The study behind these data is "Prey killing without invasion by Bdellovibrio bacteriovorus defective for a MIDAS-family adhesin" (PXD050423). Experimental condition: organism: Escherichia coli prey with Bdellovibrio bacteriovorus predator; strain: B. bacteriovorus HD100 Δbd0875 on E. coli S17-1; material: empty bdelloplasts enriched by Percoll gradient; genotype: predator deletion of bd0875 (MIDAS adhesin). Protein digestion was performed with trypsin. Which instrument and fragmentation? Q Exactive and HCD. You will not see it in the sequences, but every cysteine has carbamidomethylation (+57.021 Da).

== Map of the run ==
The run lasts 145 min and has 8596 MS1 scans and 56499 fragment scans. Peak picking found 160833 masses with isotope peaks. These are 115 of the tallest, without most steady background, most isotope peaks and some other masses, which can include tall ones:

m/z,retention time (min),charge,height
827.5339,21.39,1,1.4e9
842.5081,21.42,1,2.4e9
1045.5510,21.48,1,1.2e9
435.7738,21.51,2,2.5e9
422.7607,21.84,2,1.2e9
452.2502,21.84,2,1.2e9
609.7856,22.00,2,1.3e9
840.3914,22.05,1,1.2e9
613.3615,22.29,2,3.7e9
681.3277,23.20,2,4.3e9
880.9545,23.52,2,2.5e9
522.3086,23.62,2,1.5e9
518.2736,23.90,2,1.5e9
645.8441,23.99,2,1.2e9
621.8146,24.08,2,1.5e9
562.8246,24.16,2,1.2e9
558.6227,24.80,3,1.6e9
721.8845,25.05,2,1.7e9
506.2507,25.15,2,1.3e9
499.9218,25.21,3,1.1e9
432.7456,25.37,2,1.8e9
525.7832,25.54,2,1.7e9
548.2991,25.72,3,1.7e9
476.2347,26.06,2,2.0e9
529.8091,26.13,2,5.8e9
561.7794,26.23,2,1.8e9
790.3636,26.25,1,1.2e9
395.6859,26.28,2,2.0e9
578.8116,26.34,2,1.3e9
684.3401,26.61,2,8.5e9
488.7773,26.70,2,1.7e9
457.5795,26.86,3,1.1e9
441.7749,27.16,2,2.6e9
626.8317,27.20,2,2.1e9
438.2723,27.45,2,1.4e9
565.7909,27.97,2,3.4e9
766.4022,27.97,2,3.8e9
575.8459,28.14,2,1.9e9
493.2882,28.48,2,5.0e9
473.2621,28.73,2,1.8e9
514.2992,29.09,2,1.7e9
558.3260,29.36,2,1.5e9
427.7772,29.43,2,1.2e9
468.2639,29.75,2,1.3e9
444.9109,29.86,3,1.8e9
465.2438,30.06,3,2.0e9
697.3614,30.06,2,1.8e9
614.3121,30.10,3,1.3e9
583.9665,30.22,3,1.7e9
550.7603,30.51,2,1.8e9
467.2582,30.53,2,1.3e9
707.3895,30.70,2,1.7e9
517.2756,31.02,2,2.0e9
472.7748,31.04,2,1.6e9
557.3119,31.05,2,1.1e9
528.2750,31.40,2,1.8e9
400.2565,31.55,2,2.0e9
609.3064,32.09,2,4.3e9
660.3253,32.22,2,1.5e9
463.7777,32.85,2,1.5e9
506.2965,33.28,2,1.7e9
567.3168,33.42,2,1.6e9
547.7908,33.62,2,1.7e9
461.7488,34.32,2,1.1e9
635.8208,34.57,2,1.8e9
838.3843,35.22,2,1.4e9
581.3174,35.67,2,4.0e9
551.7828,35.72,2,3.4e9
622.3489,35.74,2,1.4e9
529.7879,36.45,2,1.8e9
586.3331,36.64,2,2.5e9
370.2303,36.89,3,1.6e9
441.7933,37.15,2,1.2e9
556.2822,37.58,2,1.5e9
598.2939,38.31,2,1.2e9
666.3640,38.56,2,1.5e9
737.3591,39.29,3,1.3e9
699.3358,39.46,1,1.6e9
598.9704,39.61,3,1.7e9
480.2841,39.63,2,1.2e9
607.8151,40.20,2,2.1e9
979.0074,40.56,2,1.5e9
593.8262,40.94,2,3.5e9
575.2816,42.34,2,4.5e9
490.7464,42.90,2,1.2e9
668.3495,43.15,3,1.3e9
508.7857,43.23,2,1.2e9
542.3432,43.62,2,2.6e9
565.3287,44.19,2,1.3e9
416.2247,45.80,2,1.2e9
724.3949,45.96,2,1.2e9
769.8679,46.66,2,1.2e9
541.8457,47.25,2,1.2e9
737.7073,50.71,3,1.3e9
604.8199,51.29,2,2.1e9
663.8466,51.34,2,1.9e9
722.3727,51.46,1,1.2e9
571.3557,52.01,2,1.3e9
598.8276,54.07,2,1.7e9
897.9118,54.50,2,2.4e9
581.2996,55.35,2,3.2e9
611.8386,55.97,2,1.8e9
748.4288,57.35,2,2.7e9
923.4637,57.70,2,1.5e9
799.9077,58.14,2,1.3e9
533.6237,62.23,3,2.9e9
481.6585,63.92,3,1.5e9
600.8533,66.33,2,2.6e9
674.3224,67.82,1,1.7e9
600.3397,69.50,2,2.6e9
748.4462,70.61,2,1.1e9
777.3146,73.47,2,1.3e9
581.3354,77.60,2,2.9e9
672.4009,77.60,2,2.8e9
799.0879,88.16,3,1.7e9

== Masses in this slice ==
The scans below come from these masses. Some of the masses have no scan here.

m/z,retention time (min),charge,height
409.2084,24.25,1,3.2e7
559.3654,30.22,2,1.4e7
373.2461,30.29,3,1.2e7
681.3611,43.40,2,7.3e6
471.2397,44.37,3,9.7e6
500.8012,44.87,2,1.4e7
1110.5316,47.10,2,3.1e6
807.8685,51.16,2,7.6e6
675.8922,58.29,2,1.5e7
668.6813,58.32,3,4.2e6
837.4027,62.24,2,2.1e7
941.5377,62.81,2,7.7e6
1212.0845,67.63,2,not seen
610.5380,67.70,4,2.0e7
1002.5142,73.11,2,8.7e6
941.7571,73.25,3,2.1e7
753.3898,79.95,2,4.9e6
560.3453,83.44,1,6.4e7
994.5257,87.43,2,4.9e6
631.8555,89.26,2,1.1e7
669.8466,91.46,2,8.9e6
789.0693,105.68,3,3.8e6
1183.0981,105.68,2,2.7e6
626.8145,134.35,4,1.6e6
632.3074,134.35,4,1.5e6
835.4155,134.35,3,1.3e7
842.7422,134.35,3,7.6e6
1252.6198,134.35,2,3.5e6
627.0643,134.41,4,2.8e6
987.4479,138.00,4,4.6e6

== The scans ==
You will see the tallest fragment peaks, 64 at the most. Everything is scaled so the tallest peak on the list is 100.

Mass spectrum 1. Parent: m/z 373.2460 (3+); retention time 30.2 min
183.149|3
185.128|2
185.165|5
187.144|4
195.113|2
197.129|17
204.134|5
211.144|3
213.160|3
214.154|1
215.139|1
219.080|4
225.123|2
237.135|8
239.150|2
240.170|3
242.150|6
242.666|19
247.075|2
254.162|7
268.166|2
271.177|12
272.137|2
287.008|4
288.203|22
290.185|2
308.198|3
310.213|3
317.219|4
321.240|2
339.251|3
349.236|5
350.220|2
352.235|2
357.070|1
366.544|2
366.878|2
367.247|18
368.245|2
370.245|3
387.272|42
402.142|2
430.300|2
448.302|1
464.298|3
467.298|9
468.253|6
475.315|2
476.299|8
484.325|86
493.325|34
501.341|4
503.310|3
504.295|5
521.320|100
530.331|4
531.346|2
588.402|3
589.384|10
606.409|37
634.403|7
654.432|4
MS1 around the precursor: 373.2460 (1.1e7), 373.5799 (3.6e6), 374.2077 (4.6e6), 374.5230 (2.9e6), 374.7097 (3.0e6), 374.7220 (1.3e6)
What it could be:
  RPLPGLPVIR (99%)
Labelled peaks: y2 = 288.203, y3 = 387.272, y4 = 484.325, y4 2+ = 242.666, y6 = 654.432, b2 = 254.162, b3 = 367.247, b4 = 464.298, b5 = 521.320, b6 = 634.403, y2-NH3 = 271.177, y3-NH3 = 370.245, y4-NH3 = 467.298, b2-NH3 = 237.135, b3-H2O = 349.236, b3-NH3 = 350.220, b5-H2O = 503.310, b5-NH3 = 504.295, a3 = 339.251, a5 = 493.325, a6 = 606.409, PL-CO internal = 183.149, VI-CO internal = 185.165, PV internal = 197.129, PL internal = 211.144, VI internal = 213.160, LPG internal = 268.166, PLP internal = 308.198, LPV internal = 310.213

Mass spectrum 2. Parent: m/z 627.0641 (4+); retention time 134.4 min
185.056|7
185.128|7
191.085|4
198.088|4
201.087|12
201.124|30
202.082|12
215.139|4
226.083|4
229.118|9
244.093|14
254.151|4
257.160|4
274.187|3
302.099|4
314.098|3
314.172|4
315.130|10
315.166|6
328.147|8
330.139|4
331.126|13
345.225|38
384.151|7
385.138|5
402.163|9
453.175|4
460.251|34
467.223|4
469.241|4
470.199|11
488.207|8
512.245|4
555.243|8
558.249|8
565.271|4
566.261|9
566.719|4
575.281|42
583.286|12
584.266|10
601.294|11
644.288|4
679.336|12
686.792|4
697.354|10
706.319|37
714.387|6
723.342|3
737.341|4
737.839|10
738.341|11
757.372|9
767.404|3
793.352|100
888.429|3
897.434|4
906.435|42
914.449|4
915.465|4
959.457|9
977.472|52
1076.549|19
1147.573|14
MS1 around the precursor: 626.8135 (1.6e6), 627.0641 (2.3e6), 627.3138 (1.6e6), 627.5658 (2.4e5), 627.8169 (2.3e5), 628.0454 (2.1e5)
What it could be:
  ASGANSILAELSNEAVALSMDDAVR with an M+1 precursor (99%)
Labelled peaks: y2 = 274.187, y3 = 345.225, y4 = 460.251, y5 = 575.281, y6 = 706.319, y7 = 793.352, y8 = 906.435, y9 = 977.472, y10 = 1076.549, y11 = 1147.573, b6 = 488.207, b7 = 601.294, b10 = 914.449, y2-NH3 = 257.160, y5-NH3 = 558.249, y8-H2O = 888.429, y9-H2O = 959.457, b3-H2O = 198.088, b5-NH3 = 384.151, b6-H2O = 470.199, b7-H2O = 583.286, b7-NH3 = 584.266, b8-NH3 = 697.354, b9-H2O = 767.404, b10-NH3 = 897.434, LA internal = 185.128, AE internal = 201.087, SI internal = 201.124, NS internal = 202.082, NE-H2O internal = 226.083, NE internal = 244.093, DDA internal = 302.099, LAE internal = 314.172, NEA internal = 315.130, NSI internal = 315.166, SGAN internal = 330.139, SNE internal = 331.126, SNEA internal = 402.163

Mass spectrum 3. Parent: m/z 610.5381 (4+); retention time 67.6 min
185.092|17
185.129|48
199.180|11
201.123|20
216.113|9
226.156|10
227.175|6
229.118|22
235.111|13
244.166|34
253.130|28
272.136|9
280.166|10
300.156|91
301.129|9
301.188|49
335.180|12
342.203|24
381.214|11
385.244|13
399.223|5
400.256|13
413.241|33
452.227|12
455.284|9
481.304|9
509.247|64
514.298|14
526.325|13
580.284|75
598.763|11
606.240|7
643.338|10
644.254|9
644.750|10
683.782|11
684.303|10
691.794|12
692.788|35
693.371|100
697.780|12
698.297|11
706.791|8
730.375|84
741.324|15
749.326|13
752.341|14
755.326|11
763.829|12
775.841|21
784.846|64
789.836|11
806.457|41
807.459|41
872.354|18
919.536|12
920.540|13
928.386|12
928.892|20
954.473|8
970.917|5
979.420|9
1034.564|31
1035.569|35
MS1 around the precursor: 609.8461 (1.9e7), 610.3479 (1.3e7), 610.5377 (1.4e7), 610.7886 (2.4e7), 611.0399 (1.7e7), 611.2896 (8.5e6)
What it could be: none found

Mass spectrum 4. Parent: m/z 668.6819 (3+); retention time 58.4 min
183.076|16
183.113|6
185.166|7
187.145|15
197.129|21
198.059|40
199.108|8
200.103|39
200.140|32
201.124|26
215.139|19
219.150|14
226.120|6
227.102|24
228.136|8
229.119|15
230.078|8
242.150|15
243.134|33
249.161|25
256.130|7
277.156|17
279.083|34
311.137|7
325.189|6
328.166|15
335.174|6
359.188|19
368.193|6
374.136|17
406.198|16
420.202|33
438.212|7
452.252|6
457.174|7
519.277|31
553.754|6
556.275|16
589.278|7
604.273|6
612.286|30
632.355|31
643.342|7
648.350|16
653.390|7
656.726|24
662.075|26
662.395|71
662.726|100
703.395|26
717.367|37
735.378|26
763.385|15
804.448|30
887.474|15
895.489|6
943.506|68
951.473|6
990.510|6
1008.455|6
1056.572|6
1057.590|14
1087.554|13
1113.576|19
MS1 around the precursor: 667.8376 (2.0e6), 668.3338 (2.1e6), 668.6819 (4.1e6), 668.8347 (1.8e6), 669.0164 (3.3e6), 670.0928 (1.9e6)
What it could be:
  AQQLTLTAPEM[Oxidation]TALVGGMR (99%)
Labelled peaks: y4 = 420.202, y5 = 519.277, y6 = 632.355, y7 = 703.395, y8 = 804.448, y9 = 951.473, y11 2+ = 589.278, b2 = 200.103, b3 = 328.166, y9-CH4SO = 887.474, y11-CH4SO = 1113.576, b2-NH3 = 183.076, b3-NH3 = 311.137

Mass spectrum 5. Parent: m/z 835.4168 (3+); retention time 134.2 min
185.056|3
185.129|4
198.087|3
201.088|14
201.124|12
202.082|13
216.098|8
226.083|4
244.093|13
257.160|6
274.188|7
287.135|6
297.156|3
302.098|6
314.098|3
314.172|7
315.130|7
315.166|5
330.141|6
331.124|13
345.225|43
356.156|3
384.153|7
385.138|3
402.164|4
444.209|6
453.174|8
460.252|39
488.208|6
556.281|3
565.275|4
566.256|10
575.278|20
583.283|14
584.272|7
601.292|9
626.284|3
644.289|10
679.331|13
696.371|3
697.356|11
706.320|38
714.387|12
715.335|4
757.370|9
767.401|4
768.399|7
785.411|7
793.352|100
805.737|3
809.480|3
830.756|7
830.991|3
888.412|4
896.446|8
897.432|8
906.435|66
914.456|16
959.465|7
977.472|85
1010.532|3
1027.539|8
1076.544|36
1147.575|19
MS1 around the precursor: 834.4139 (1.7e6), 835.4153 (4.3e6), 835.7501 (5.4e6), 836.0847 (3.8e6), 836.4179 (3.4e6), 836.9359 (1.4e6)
What it could be:
  ASGANSILAELSNEAVALSMDDAVR (99%)
Labelled peaks: y2 = 274.188, y3 = 345.225, y4 = 460.252, y5 = 575.278, y6 = 706.320, y7 = 793.352, y8 = 906.435, y9 = 977.472, y10 = 1076.544, y11 = 1147.575, b3 = 216.098, b4 = 287.135, b6 = 488.208, b7 = 601.292, b8 = 714.387, b9 = 785.411, b10 = 914.456, b11 = 1027.539, y2-NH3 = 257.160, y8-H2O = 888.412, y9-H2O = 959.465, b3-H2O = 198.087, b5-NH3 = 384.153, b7-H2O = 583.283, b7-NH3 = 584.272, b8-H2O = 696.371, b8-NH3 = 697.356, b9-H2O = 767.401, b9-NH3 = 768.399, b10-H2O = 896.446, b10-NH3 = 897.432, LA internal = 185.129, AE internal = 201.088, SI internal = 201.124, NS internal = 202.082, NE-H2O internal = 226.083, NE internal = 244.093, NSI-H2O internal = 297.156, DDA internal = 302.098, LAE internal = 314.172, NEA internal = 315.130, NSI internal = 315.166, SGAN internal = 330.141, SNE internal = 331.124, SNEA internal = 402.164, ELSN internal = 444.209

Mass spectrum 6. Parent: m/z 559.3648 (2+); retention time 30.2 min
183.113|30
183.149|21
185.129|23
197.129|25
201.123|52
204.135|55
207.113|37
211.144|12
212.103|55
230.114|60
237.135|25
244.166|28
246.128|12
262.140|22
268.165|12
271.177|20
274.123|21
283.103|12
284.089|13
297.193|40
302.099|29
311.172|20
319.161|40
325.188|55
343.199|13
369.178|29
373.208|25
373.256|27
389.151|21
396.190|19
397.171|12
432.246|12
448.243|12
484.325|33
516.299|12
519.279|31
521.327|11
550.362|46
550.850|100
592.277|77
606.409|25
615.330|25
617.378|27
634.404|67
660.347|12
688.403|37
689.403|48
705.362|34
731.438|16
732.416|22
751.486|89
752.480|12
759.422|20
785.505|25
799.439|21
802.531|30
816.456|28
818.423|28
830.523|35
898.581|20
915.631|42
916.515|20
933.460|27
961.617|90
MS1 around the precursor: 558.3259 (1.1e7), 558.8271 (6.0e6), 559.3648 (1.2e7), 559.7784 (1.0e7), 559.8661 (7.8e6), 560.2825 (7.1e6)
The same neutral mass as scan 1, in a different charge state and at about the same time. Shared peaks include that scan's b5, b6 and y4.
What it could be:
  RPLPGLPVIR (99%)
Labelled peaks: y4 = 484.325, y7 = 751.486, y9 = 961.617, b5 = 521.327, b6 = 634.404, b8 = 830.523, y2-NH3 = 271.177, b2-NH3 = 237.135, b6-NH3 = 617.378, a6 = 606.409, a8 = 802.531, p-H2O 2+ = 550.362, p-NH3 2+ = 550.850, LPG internal = 268.165

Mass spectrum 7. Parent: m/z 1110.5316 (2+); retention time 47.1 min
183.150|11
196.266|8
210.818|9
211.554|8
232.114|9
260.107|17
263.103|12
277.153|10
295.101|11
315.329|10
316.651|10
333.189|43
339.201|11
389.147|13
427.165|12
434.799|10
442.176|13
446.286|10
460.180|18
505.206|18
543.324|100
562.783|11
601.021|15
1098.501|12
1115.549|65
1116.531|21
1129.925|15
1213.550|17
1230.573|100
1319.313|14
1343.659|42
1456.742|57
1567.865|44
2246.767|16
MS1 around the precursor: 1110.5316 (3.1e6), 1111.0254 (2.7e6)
What it could be: no peptide assigned

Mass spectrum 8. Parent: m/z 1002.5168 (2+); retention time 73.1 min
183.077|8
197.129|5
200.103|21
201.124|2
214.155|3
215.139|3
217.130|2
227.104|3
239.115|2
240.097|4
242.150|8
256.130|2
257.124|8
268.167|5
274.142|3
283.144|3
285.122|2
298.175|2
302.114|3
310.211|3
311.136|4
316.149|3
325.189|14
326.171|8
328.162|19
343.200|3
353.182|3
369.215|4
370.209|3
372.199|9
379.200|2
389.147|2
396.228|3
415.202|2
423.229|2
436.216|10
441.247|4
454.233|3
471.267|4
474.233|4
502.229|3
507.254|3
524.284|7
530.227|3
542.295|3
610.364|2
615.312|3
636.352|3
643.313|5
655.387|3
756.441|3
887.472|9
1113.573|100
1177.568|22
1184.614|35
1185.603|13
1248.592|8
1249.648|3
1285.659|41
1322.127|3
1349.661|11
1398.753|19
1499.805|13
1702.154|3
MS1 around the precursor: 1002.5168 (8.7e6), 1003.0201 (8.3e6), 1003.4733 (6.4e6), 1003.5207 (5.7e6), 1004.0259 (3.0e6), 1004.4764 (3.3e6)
What it could be:
  AQQLTLTAPEM[Oxidation]TALVGGMR (60%)
  AQQLTLTAPEMTALVGGM[Oxidation]R (25%)
Labelled peaks, assuming the first: y11 = 1177.568, y13 = 1349.661, b2 = 200.103, b3 = 328.162, b4 = 441.247, b5 = 542.295, b6 = 655.387, y9-CH4SO = 887.472, y11-CH4SO = 1113.573, y12-CH4SO = 1184.614, y13-CH4SO = 1285.659, y14-CH4SO = 1398.753, b2-NH3 = 183.077, b3-NH3 = 311.136, b5-H2O = 524.284, QLT-H2O internal = 325.189, QLT internal = 343.200, QQL internal = 370.209

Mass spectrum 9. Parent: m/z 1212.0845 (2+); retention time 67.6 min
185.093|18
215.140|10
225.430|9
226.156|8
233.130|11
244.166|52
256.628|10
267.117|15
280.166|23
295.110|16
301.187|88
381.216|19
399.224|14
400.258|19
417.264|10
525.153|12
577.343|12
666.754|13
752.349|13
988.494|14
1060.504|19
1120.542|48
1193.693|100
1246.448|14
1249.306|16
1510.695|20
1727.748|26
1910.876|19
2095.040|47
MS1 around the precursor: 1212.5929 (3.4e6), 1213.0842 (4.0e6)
What it could be:
  LAPSLTLGCGSWGGNSISENVGPK with a sodium ion in place of a proton (+21.982 Da) (unlocalised) (40%)
  something else (60%)
Labelled peaks: y2 = 244.166, y3 = 301.187, y4 = 400.258, y7 = 752.349, y15 = 1510.695, y17 = 1727.748, y2-H2O = 226.156, PSLT internal = 399.224

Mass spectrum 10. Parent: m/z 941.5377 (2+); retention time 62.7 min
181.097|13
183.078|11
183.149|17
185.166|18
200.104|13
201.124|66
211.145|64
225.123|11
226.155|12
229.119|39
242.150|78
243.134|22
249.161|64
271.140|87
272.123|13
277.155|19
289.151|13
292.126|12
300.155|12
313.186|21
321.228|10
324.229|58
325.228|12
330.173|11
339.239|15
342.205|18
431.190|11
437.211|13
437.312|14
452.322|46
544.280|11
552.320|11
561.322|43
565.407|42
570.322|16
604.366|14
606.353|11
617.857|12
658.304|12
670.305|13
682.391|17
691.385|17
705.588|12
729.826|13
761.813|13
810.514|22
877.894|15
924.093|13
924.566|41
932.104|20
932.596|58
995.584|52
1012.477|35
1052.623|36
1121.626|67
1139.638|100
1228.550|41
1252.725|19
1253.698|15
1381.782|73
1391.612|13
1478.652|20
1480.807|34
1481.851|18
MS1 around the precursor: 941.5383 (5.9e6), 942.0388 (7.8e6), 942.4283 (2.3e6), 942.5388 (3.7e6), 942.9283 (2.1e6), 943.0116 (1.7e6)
What it could be:
  KPLIISGTNAGSIEVIQAA (50%)
  KPLIISGTNAGSLEVIQAA (50%)
Labelled peaks, assuming the first: y3 = 289.151, b2 = 226.155, b3 = 339.239, b4 = 452.322, b5 = 565.407, b8 = 810.514, b9 = 924.566, b10 = 995.584, b11 = 1052.623, b12 = 1139.638, b12 2+ = 570.322, b13 = 1252.725, b14 = 1381.782, b14 2+ = 691.385, y3-H2O = 271.140, y3-NH3 = 272.123, b3-H2O = 321.228, b12-H2O = 1121.626, b12-H2O 2+ = 561.322, b13-H2O 2+ = 617.857, b14-H2O 2+ = 682.391, IQA internal = 313.186, PLI internal = 324.229, PLII internal = 437.312

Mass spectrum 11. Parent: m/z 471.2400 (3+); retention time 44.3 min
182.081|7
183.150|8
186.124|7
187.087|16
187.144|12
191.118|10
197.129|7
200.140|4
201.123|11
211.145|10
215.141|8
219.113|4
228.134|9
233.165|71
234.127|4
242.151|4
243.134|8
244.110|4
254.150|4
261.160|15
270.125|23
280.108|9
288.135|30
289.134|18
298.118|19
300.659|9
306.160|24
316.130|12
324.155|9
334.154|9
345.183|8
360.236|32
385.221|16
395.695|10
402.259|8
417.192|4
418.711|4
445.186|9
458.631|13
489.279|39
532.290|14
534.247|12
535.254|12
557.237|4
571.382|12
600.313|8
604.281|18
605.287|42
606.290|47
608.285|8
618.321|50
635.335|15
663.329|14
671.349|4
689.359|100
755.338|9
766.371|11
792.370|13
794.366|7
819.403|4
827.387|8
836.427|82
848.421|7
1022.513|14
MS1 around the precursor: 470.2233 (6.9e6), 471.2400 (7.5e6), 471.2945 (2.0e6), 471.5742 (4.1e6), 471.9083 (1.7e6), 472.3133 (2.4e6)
What it could be:
  FIEWFAEEGKR (99%)
Labelled peaks: y3 = 360.236, y4 = 489.279, y5 = 618.321, y6 = 689.359, y6 2+ = 345.183, y7 = 836.427, y8 = 1022.513, b2 = 261.160, y5-H2O = 600.313, y5-H2O 2+ = 300.659, y6-H2O = 671.349, y7-NH3 = 819.403, a2 = 233.165, GK internal = 186.124, FA-CO internal = 191.118, IE-CO internal = 215.141, FA internal = 219.113, IE internal = 243.134, EW-CO internal = 288.135, EW-H2O internal = 298.118, WF-CO internal = 306.160, EW internal = 316.130, WF internal = 334.154

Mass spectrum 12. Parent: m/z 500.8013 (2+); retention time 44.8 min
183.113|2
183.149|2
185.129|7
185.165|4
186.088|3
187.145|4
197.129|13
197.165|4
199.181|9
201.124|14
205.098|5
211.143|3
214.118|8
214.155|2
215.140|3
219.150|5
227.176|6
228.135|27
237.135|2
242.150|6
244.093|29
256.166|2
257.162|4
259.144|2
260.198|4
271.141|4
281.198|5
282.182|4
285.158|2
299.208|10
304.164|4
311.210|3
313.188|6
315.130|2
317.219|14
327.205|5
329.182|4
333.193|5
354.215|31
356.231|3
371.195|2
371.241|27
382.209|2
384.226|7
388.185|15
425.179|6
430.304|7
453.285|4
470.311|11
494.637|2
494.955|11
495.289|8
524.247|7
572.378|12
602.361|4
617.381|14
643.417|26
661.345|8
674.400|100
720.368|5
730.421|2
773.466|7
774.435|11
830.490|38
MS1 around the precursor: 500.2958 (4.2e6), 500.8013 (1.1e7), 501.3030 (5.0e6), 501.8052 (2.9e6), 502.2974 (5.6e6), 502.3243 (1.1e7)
What it could be:
  GLGVGFVPVR (99%)
Labelled peaks: y3 = 371.241, y4 = 470.311, y5 = 617.381, y6 = 674.400, y7 = 773.466, y8 = 830.490, b3 = 228.135, b4 = 327.205, b5 = 384.226, y2-NH3 = 257.162, y3-NH3 = 354.215, y4-NH3 = 453.285, a4 = 299.208, a5 = 356.231, VP internal = 197.129, GF internal = 205.098, GVG internal = 214.118, VGF internal = 304.164

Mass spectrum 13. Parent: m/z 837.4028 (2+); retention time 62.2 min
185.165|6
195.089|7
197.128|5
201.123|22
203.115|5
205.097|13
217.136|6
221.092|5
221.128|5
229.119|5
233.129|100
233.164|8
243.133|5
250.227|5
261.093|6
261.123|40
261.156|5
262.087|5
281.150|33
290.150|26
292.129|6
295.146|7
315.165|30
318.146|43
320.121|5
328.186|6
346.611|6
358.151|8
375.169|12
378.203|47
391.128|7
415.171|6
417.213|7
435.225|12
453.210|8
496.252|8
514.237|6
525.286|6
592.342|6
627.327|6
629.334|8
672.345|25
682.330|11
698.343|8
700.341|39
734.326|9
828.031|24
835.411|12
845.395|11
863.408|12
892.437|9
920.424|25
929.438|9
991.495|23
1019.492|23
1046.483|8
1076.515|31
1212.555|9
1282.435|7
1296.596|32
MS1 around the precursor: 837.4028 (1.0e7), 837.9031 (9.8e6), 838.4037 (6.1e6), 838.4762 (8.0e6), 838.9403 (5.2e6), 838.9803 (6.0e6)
What it could be:
  FGSTLGHYGVGYGPYV (99%)
Labelled peaks: y2 = 281.150, y3 = 378.203, y4 = 435.225, b2 = 205.097, b3 = 292.129, b7 = 700.341, b8 = 863.408, b9 = 920.424, b10 = 1019.492, b11 = 1076.515, b13 = 1296.596, y4-H2O = 417.213, b4-H2O = 375.169, b7-H2O = 682.330, b8-H2O = 845.395, a7 = 672.345, a8 = 835.411, a9 = 892.437, a10 = 991.495, YGP internal = 318.146, GHY internal = 358.151, GHYG internal = 415.171

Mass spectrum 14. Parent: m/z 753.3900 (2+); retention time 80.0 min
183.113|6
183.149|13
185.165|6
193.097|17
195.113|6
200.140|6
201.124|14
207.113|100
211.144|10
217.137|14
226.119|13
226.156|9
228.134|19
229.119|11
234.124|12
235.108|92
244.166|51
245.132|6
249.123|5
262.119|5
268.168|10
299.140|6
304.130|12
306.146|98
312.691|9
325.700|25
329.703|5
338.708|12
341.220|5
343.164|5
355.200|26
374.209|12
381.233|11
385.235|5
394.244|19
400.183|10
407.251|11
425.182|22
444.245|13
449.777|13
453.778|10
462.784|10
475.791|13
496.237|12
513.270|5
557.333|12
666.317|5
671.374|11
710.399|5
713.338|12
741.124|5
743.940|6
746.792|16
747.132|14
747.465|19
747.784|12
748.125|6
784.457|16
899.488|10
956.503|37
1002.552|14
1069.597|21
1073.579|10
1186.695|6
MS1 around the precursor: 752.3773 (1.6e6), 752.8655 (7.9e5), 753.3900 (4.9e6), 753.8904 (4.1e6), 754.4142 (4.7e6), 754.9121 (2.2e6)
What it could be:
  SFAMLGDLNIAEPK (99%)
Labelled peaks: y2 = 244.166, y4 = 444.245, y5 = 557.333, y6 = 671.374, y7 = 784.457, y8 = 899.488, y9 = 956.503, y10 = 1069.597, b2 = 235.108, b3 = 306.146, y2-H2O = 226.156, y3-H2O = 355.200, a2 = 207.113, LN-CO internal = 200.140, DL-CO internal = 201.124, ML-CO internal = 217.137, LN internal = 228.134, DL internal = 229.119, ML internal = 245.132, LNI internal = 341.220, DLN internal = 343.164, GDLN internal = 400.183

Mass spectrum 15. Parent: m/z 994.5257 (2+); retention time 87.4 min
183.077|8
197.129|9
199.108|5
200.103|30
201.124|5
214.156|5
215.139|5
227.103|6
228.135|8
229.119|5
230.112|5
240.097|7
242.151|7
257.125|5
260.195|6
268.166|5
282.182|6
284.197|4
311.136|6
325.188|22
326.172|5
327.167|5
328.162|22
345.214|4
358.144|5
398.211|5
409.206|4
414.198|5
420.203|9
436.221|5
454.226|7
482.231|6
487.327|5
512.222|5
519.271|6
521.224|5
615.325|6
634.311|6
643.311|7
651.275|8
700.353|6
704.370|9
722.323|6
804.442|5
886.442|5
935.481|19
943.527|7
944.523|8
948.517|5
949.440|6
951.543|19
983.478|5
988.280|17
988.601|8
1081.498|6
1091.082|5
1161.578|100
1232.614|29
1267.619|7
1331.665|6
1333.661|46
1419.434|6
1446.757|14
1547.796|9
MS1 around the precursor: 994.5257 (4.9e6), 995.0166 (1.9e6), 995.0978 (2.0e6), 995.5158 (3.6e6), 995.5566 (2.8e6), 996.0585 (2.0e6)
Compared with scan 4, the neutral mass is about 15.99 Da lighter. The peaks in common include scan 4's b2, b3, y4, y5 and y8. Moved by the same mass: scan 4's y9 to 935.481.
What it could be:
  AQQLTLTAPEMTALVGGMR (90%)
Labelled peaks: y4 = 420.203, y5 = 519.271, y8 = 804.442, y9 = 935.481, y11 = 1161.578, y12 = 1232.614, y13 = 1333.661, y14 = 1446.757, y15 = 1547.796, b2 = 200.103, b3 = 328.162, y6-NH3 = 615.325, b2-NH3 = 183.077, b3-NH3 = 311.136, LT-H2O internal = 197.129, PE-CO internal = 199.108, QL-CO internal = 214.156, LT internal = 215.139, PE internal = 227.103, QL internal = 242.151, QQ internal = 257.125, ALV internal = 284.197, PEM internal = 358.144, PEMTAL internal = 643.311
Another precursor seems to contribute: DKPEDAVLDVQGIATVTPAIVQACTQDK (3+, m/z 994.84): y5 = 651.275, y8 = 949.440, b12 = 1267.619, y12 = 1331.665

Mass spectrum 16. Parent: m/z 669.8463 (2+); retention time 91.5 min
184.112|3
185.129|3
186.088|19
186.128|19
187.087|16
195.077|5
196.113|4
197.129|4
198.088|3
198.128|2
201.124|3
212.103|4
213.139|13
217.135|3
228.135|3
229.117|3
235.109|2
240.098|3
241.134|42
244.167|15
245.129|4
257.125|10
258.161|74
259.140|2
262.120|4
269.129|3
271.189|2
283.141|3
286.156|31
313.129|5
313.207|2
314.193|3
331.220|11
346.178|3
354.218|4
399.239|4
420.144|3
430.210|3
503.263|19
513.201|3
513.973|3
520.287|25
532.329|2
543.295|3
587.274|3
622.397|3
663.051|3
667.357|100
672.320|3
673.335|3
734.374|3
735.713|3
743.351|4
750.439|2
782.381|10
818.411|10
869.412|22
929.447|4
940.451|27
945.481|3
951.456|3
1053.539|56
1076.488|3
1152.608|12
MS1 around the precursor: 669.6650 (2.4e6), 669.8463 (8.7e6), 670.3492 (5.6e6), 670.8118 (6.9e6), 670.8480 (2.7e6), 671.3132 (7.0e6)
What it could be:
  WVLASDFPFTR (99%)
Labelled peaks: y4 = 520.287, y5 = 667.357, y6 = 782.381, y7 = 869.412, y8 = 940.451, y9 = 1053.539, y10 = 1152.608, b2 = 286.156, b3 = 399.239, y2-NH3 = 259.140, y4-NH3 = 503.263, a2 = 258.161, LA internal = 185.129, FP-CO internal = 217.135, FP internal = 245.129, PFT internal = 346.178

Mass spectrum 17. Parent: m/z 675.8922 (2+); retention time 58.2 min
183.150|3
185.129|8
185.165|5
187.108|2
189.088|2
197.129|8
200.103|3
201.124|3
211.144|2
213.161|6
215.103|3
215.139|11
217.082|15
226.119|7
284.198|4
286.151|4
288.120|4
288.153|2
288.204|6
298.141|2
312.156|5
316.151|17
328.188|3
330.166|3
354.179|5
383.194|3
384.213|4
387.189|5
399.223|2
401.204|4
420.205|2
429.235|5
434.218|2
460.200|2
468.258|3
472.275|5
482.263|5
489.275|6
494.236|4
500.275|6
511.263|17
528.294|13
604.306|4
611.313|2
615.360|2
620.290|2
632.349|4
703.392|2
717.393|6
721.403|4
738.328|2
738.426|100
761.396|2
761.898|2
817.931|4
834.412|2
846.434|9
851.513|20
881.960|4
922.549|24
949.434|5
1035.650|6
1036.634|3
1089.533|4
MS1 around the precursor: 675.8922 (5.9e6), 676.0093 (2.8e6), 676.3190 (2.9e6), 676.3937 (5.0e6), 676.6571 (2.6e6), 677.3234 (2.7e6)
What it could be:
  TDVLALPLPQQR (99%)
Labelled peaks: y4 = 528.294, y6 = 738.426, y7 = 851.513, y8 = 922.549, y9 = 1035.650, b2 = 217.082, b3 = 316.151, b4 = 429.235, b5 = 500.275, y2-NH3 = 286.151, y4-NH3 = 511.263, y6-NH3 = 721.403, b3-H2O = 298.141, b5-H2O = 482.263, a2 = 189.088, a3 = 288.153, a5 = 472.275, LP-CO internal = 183.150, LA internal = 185.129, VL-CO internal = 185.165, DV-CO internal = 187.108, LP internal = 211.144, VL internal = 213.161, DV internal = 215.103, PQ internal = 226.119, VLA internal = 284.198, DVL internal = 328.188, PQQ internal = 354.179, DVLA internal = 399.223
Another precursor seems to contribute: FNGWELDINSR (2+, m/z 675.83): y5 = 604.306, y6 = 717.393, y7 = 846.434, y9 = 1089.533

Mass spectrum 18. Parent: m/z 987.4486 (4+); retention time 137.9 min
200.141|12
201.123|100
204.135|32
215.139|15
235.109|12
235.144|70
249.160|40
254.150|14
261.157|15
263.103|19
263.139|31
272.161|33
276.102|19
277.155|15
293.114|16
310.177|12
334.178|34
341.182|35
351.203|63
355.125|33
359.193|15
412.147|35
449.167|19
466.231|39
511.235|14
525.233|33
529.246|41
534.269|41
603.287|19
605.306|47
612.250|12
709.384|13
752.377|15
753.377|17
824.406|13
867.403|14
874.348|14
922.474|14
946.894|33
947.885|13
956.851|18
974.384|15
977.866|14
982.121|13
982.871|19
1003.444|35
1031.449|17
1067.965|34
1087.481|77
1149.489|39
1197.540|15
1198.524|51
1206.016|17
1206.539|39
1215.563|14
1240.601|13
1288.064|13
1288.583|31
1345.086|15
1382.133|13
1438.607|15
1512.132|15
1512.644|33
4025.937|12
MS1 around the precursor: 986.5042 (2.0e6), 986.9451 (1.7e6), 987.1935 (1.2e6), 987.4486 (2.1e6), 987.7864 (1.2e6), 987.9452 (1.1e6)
What it could be:
  SLASMGIYVFDADYLYELLEEDDRDENSSHDFGK with an M+3 precursor (90%)
Labelled peaks: y2 = 204.135, y3 = 351.203, y4 = 466.231, y5 = 603.287, y16 2+ = 946.894, y17 2+ = 1003.444, y18 2+ = 1067.965, y19 2+ = 1149.489, y22 2+ = 1345.086, b2 = 201.123, b3 = 272.161, b4 = 359.193, b9 = 922.474, b31 3+ = 1198.524, y3-NH3 = 334.178, b3-H2O = 254.150, b4-H2O = 341.182, b6-H2O = 529.246, FD-CO internal = 235.109, YV-CO internal = 235.144, IY-CO internal = 249.160, FD internal = 263.103, YV internal = 263.139, SMG internal = 276.102, IY internal = 277.155, YE internal = 293.114, FDAD internal = 449.167, YVFD internal = 525.233

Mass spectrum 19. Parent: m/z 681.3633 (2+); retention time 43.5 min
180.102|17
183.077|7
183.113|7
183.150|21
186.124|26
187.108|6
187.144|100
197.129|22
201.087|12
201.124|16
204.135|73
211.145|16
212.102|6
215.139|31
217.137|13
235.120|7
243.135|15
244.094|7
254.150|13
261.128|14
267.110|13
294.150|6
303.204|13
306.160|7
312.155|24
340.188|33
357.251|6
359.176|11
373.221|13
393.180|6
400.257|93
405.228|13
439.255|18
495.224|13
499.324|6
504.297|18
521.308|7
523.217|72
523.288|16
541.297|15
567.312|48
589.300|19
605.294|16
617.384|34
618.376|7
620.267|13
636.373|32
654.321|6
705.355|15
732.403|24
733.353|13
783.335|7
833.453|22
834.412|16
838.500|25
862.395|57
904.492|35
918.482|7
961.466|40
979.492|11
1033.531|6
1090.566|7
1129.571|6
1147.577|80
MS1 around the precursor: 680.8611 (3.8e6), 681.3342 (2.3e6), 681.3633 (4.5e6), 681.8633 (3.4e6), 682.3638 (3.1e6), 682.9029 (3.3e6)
What it could be:
  TLGGEATDIVVMR (90%)
Labelled peaks: y2 = 306.160, y3 = 405.228, y4 = 504.297, y5 = 617.384, y6 = 732.403, y7 = 833.453, y8 = 904.492, y9 = 1033.531, y10 = 1090.566, y11 = 1147.577, b2 = 215.139, y11-H2O = 1129.571, b2-H2O = 197.129, b3-H2O = 254.150, a2 = 187.144, GGE internal = 244.094

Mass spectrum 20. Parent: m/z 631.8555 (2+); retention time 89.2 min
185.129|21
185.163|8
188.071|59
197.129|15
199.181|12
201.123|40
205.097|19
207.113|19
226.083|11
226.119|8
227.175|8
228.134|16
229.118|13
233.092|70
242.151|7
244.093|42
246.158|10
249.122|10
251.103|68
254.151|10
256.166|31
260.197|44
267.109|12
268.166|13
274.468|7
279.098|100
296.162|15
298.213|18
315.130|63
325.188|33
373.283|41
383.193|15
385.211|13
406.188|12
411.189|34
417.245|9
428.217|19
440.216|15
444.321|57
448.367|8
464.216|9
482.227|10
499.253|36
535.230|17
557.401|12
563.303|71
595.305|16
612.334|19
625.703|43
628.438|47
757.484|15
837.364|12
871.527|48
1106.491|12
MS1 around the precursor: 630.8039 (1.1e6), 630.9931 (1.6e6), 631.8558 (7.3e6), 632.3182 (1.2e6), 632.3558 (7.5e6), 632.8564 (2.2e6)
What it could be:
  YDINEAIALLK (99%)
Labelled peaks: y2 = 260.197, y3 = 373.283, y4 = 444.321, y5 = 557.401, y6 = 628.438, y7 = 757.484, y8 = 871.527, b2 = 279.098, a2 = 251.103, AIA internal = 256.166, IAL internal = 298.213, NEA internal = 315.130, EAIA internal = 385.211, INEA internal = 428.217

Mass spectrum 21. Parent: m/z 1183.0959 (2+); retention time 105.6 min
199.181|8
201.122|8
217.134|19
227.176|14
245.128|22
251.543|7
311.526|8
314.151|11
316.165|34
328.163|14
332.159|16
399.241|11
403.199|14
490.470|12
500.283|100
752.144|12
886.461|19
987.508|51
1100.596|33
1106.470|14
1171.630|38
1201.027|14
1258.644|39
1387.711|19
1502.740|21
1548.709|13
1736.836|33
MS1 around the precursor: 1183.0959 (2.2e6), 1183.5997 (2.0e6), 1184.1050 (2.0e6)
What it could be:
  LLSPFASFDESALTGESIPVER (90%)
Labelled peaks: y4 = 500.283, y8 = 886.461, y9 = 987.508, y10 = 1100.596, y11 = 1171.630, y12 = 1258.644, y13 = 1387.711, y14 = 1502.740, y16 = 1736.836, b2 = 227.176, a2 = 199.181, LS internal = 201.122, PF-CO internal = 217.134, PF internal = 245.128, SPF-H2O internal = 314.151, PFA internal = 316.165, SPF internal = 332.159, SPFA internal = 403.199

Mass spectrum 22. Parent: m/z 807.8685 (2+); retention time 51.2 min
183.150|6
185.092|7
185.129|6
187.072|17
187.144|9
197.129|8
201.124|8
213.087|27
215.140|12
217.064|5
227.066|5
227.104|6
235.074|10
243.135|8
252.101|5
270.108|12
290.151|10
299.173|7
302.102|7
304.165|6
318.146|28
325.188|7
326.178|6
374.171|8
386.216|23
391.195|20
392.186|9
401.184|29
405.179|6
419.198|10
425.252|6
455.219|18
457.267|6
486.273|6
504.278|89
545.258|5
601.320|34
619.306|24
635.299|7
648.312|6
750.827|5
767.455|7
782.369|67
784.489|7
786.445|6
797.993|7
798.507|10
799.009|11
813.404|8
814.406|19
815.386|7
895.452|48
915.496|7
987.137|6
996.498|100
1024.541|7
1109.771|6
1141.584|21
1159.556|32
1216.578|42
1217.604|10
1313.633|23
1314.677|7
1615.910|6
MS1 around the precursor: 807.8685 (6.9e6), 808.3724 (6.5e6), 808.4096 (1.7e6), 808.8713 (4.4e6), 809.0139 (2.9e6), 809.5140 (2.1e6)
What it could be:
  GEDPGYTLYDLSER (99%)
Labelled peaks: y2 = 304.165, y3 = 391.195, y4 = 504.278, y5 = 619.306, y6 = 782.369, y7 = 895.452, y8 = 996.498, y9 = 1159.556, y10 = 1216.578, y11 = 1313.633, b2 = 187.072, b3 = 302.102, y3-NH3 = 374.171, y4-H2O = 486.273, y11-H2O 2+ = 648.312, DP-CO internal = 185.092, TL-CO internal = 187.144, TL-H2O internal = 197.129, LS internal = 201.124, DP internal = 213.087, TL internal = 215.140, DPG internal = 270.108, PGY internal = 318.146

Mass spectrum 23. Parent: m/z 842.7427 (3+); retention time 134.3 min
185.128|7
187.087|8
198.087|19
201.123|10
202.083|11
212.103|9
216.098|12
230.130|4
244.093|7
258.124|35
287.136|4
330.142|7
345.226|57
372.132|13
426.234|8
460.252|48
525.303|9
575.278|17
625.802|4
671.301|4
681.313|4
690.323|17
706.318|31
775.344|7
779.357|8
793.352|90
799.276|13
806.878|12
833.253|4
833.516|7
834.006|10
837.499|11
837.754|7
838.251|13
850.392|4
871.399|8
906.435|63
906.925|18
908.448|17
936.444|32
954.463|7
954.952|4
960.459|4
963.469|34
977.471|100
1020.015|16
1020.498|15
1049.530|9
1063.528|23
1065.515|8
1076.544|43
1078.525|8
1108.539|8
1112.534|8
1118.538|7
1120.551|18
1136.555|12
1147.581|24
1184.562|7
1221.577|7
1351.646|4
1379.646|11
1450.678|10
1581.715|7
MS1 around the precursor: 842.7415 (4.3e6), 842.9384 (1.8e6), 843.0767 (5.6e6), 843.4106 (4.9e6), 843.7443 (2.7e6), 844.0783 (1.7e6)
Compared with scan 5, this peptide measures about 21.98 Da heavier. The peaks in common include scan 5's y4, y5, y6, y7, y8, y9, y10 and y11. Shifted by that mass: that scan's b10 to 936.444, b11 to 1049.530.
What it could be:
  ASGANSILAELSNEAVALSMDDAVR plus a sodium ion in place of a proton (+21.982 Da), site not determined (90%)
Labelled peaks: y3 = 345.226, y4 = 460.252, y5 = 575.278, y6 = 706.318, y7 = 793.352, y8 = 906.435, y9 = 977.471, y10 = 1076.544, y11 = 1147.581, y16 2+ = 871.399, y17 2+ = 906.925, y18 2+ = 963.469, y19 2+ = 1020.015, y20 2+ = 1063.528, y21 2+ = 1120.551, y23 2+ = 1184.562, b3 = 216.098, b4 = 287.136, b10 = 936.444, b11 = 1049.530, b12 = 1136.555, b14 = 1379.646, b15 = 1450.678, y7-H2O = 775.344, y9-NH3 = 960.459, y18-H2O 2+ = 954.463, y18-NH3 2+ = 954.952, b3-H2O = 198.087, b12-H2O = 1118.538, a10 = 908.448, a14 = 1351.646, LA internal = 185.128, SI internal = 201.123, NS internal = 202.083, NE internal = 244.093, SGAN internal = 330.142

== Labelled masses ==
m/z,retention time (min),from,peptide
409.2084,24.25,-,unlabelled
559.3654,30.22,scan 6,RPLPGLPVIR
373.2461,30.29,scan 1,RPLPGLPVIR
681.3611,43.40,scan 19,TLGGEATDIVVMR
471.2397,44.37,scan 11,FIEWFAEEGKR
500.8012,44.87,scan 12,GLGVGFVPVR
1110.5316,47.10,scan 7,unlabelled
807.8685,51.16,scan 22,GEDPGYTLYDLSER
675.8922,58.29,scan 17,TDVLALPLPQQR
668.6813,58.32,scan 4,AQQLTLTAPEM[Oxidation]TALVGGMR
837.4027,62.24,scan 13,FGSTLGHYGVGYGPYV
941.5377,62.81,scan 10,KPLIISGTNAGSIEVIQAA (I or L uncertain)
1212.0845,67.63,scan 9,"LAPSLTLGCGSWGGNSISENVGPK, carrying a sodium ion in place of a proton (+21.982 Da) at an undetermined site (only a guess)"
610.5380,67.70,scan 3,unlabelled
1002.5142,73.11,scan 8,AQQLTLTAPEM[Oxidation]TALVGGMR (site uncertain)
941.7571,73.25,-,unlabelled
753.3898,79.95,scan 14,SFAMLGDLNIAEPK
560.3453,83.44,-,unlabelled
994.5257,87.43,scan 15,AQQLTLTAPEMTALVGGMR
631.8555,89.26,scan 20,YDINEAIALLK
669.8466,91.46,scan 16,WVLASDFPFTR
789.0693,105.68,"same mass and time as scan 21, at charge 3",LLSPFASFDESALTGESIPVER
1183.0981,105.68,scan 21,LLSPFASFDESALTGESIPVER
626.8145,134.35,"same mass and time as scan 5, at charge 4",ASGANSILAELSNEAVALSMDDAVR
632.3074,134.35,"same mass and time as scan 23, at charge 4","ASGANSILAELSNEAVALSMDDAVR, carrying a sodium ion in place of a proton (+21.982 Da) at an undetermined site"
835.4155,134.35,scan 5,ASGANSILAELSNEAVALSMDDAVR
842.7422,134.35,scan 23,ASGANSILAELSNEAVALSMDDAVR with a sodium ion in place of a proton (+21.982 Da) (unlocalised)
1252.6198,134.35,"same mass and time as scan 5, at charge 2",ASGANSILAELSNEAVALSMDDAVR
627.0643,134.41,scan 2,ASGANSILAELSNEAVALSMDDAVR with an M+1 precursor
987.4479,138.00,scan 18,SLASMGIYVFDADYLYELLEEDDRDENSSHDFGK with an M+3 precursor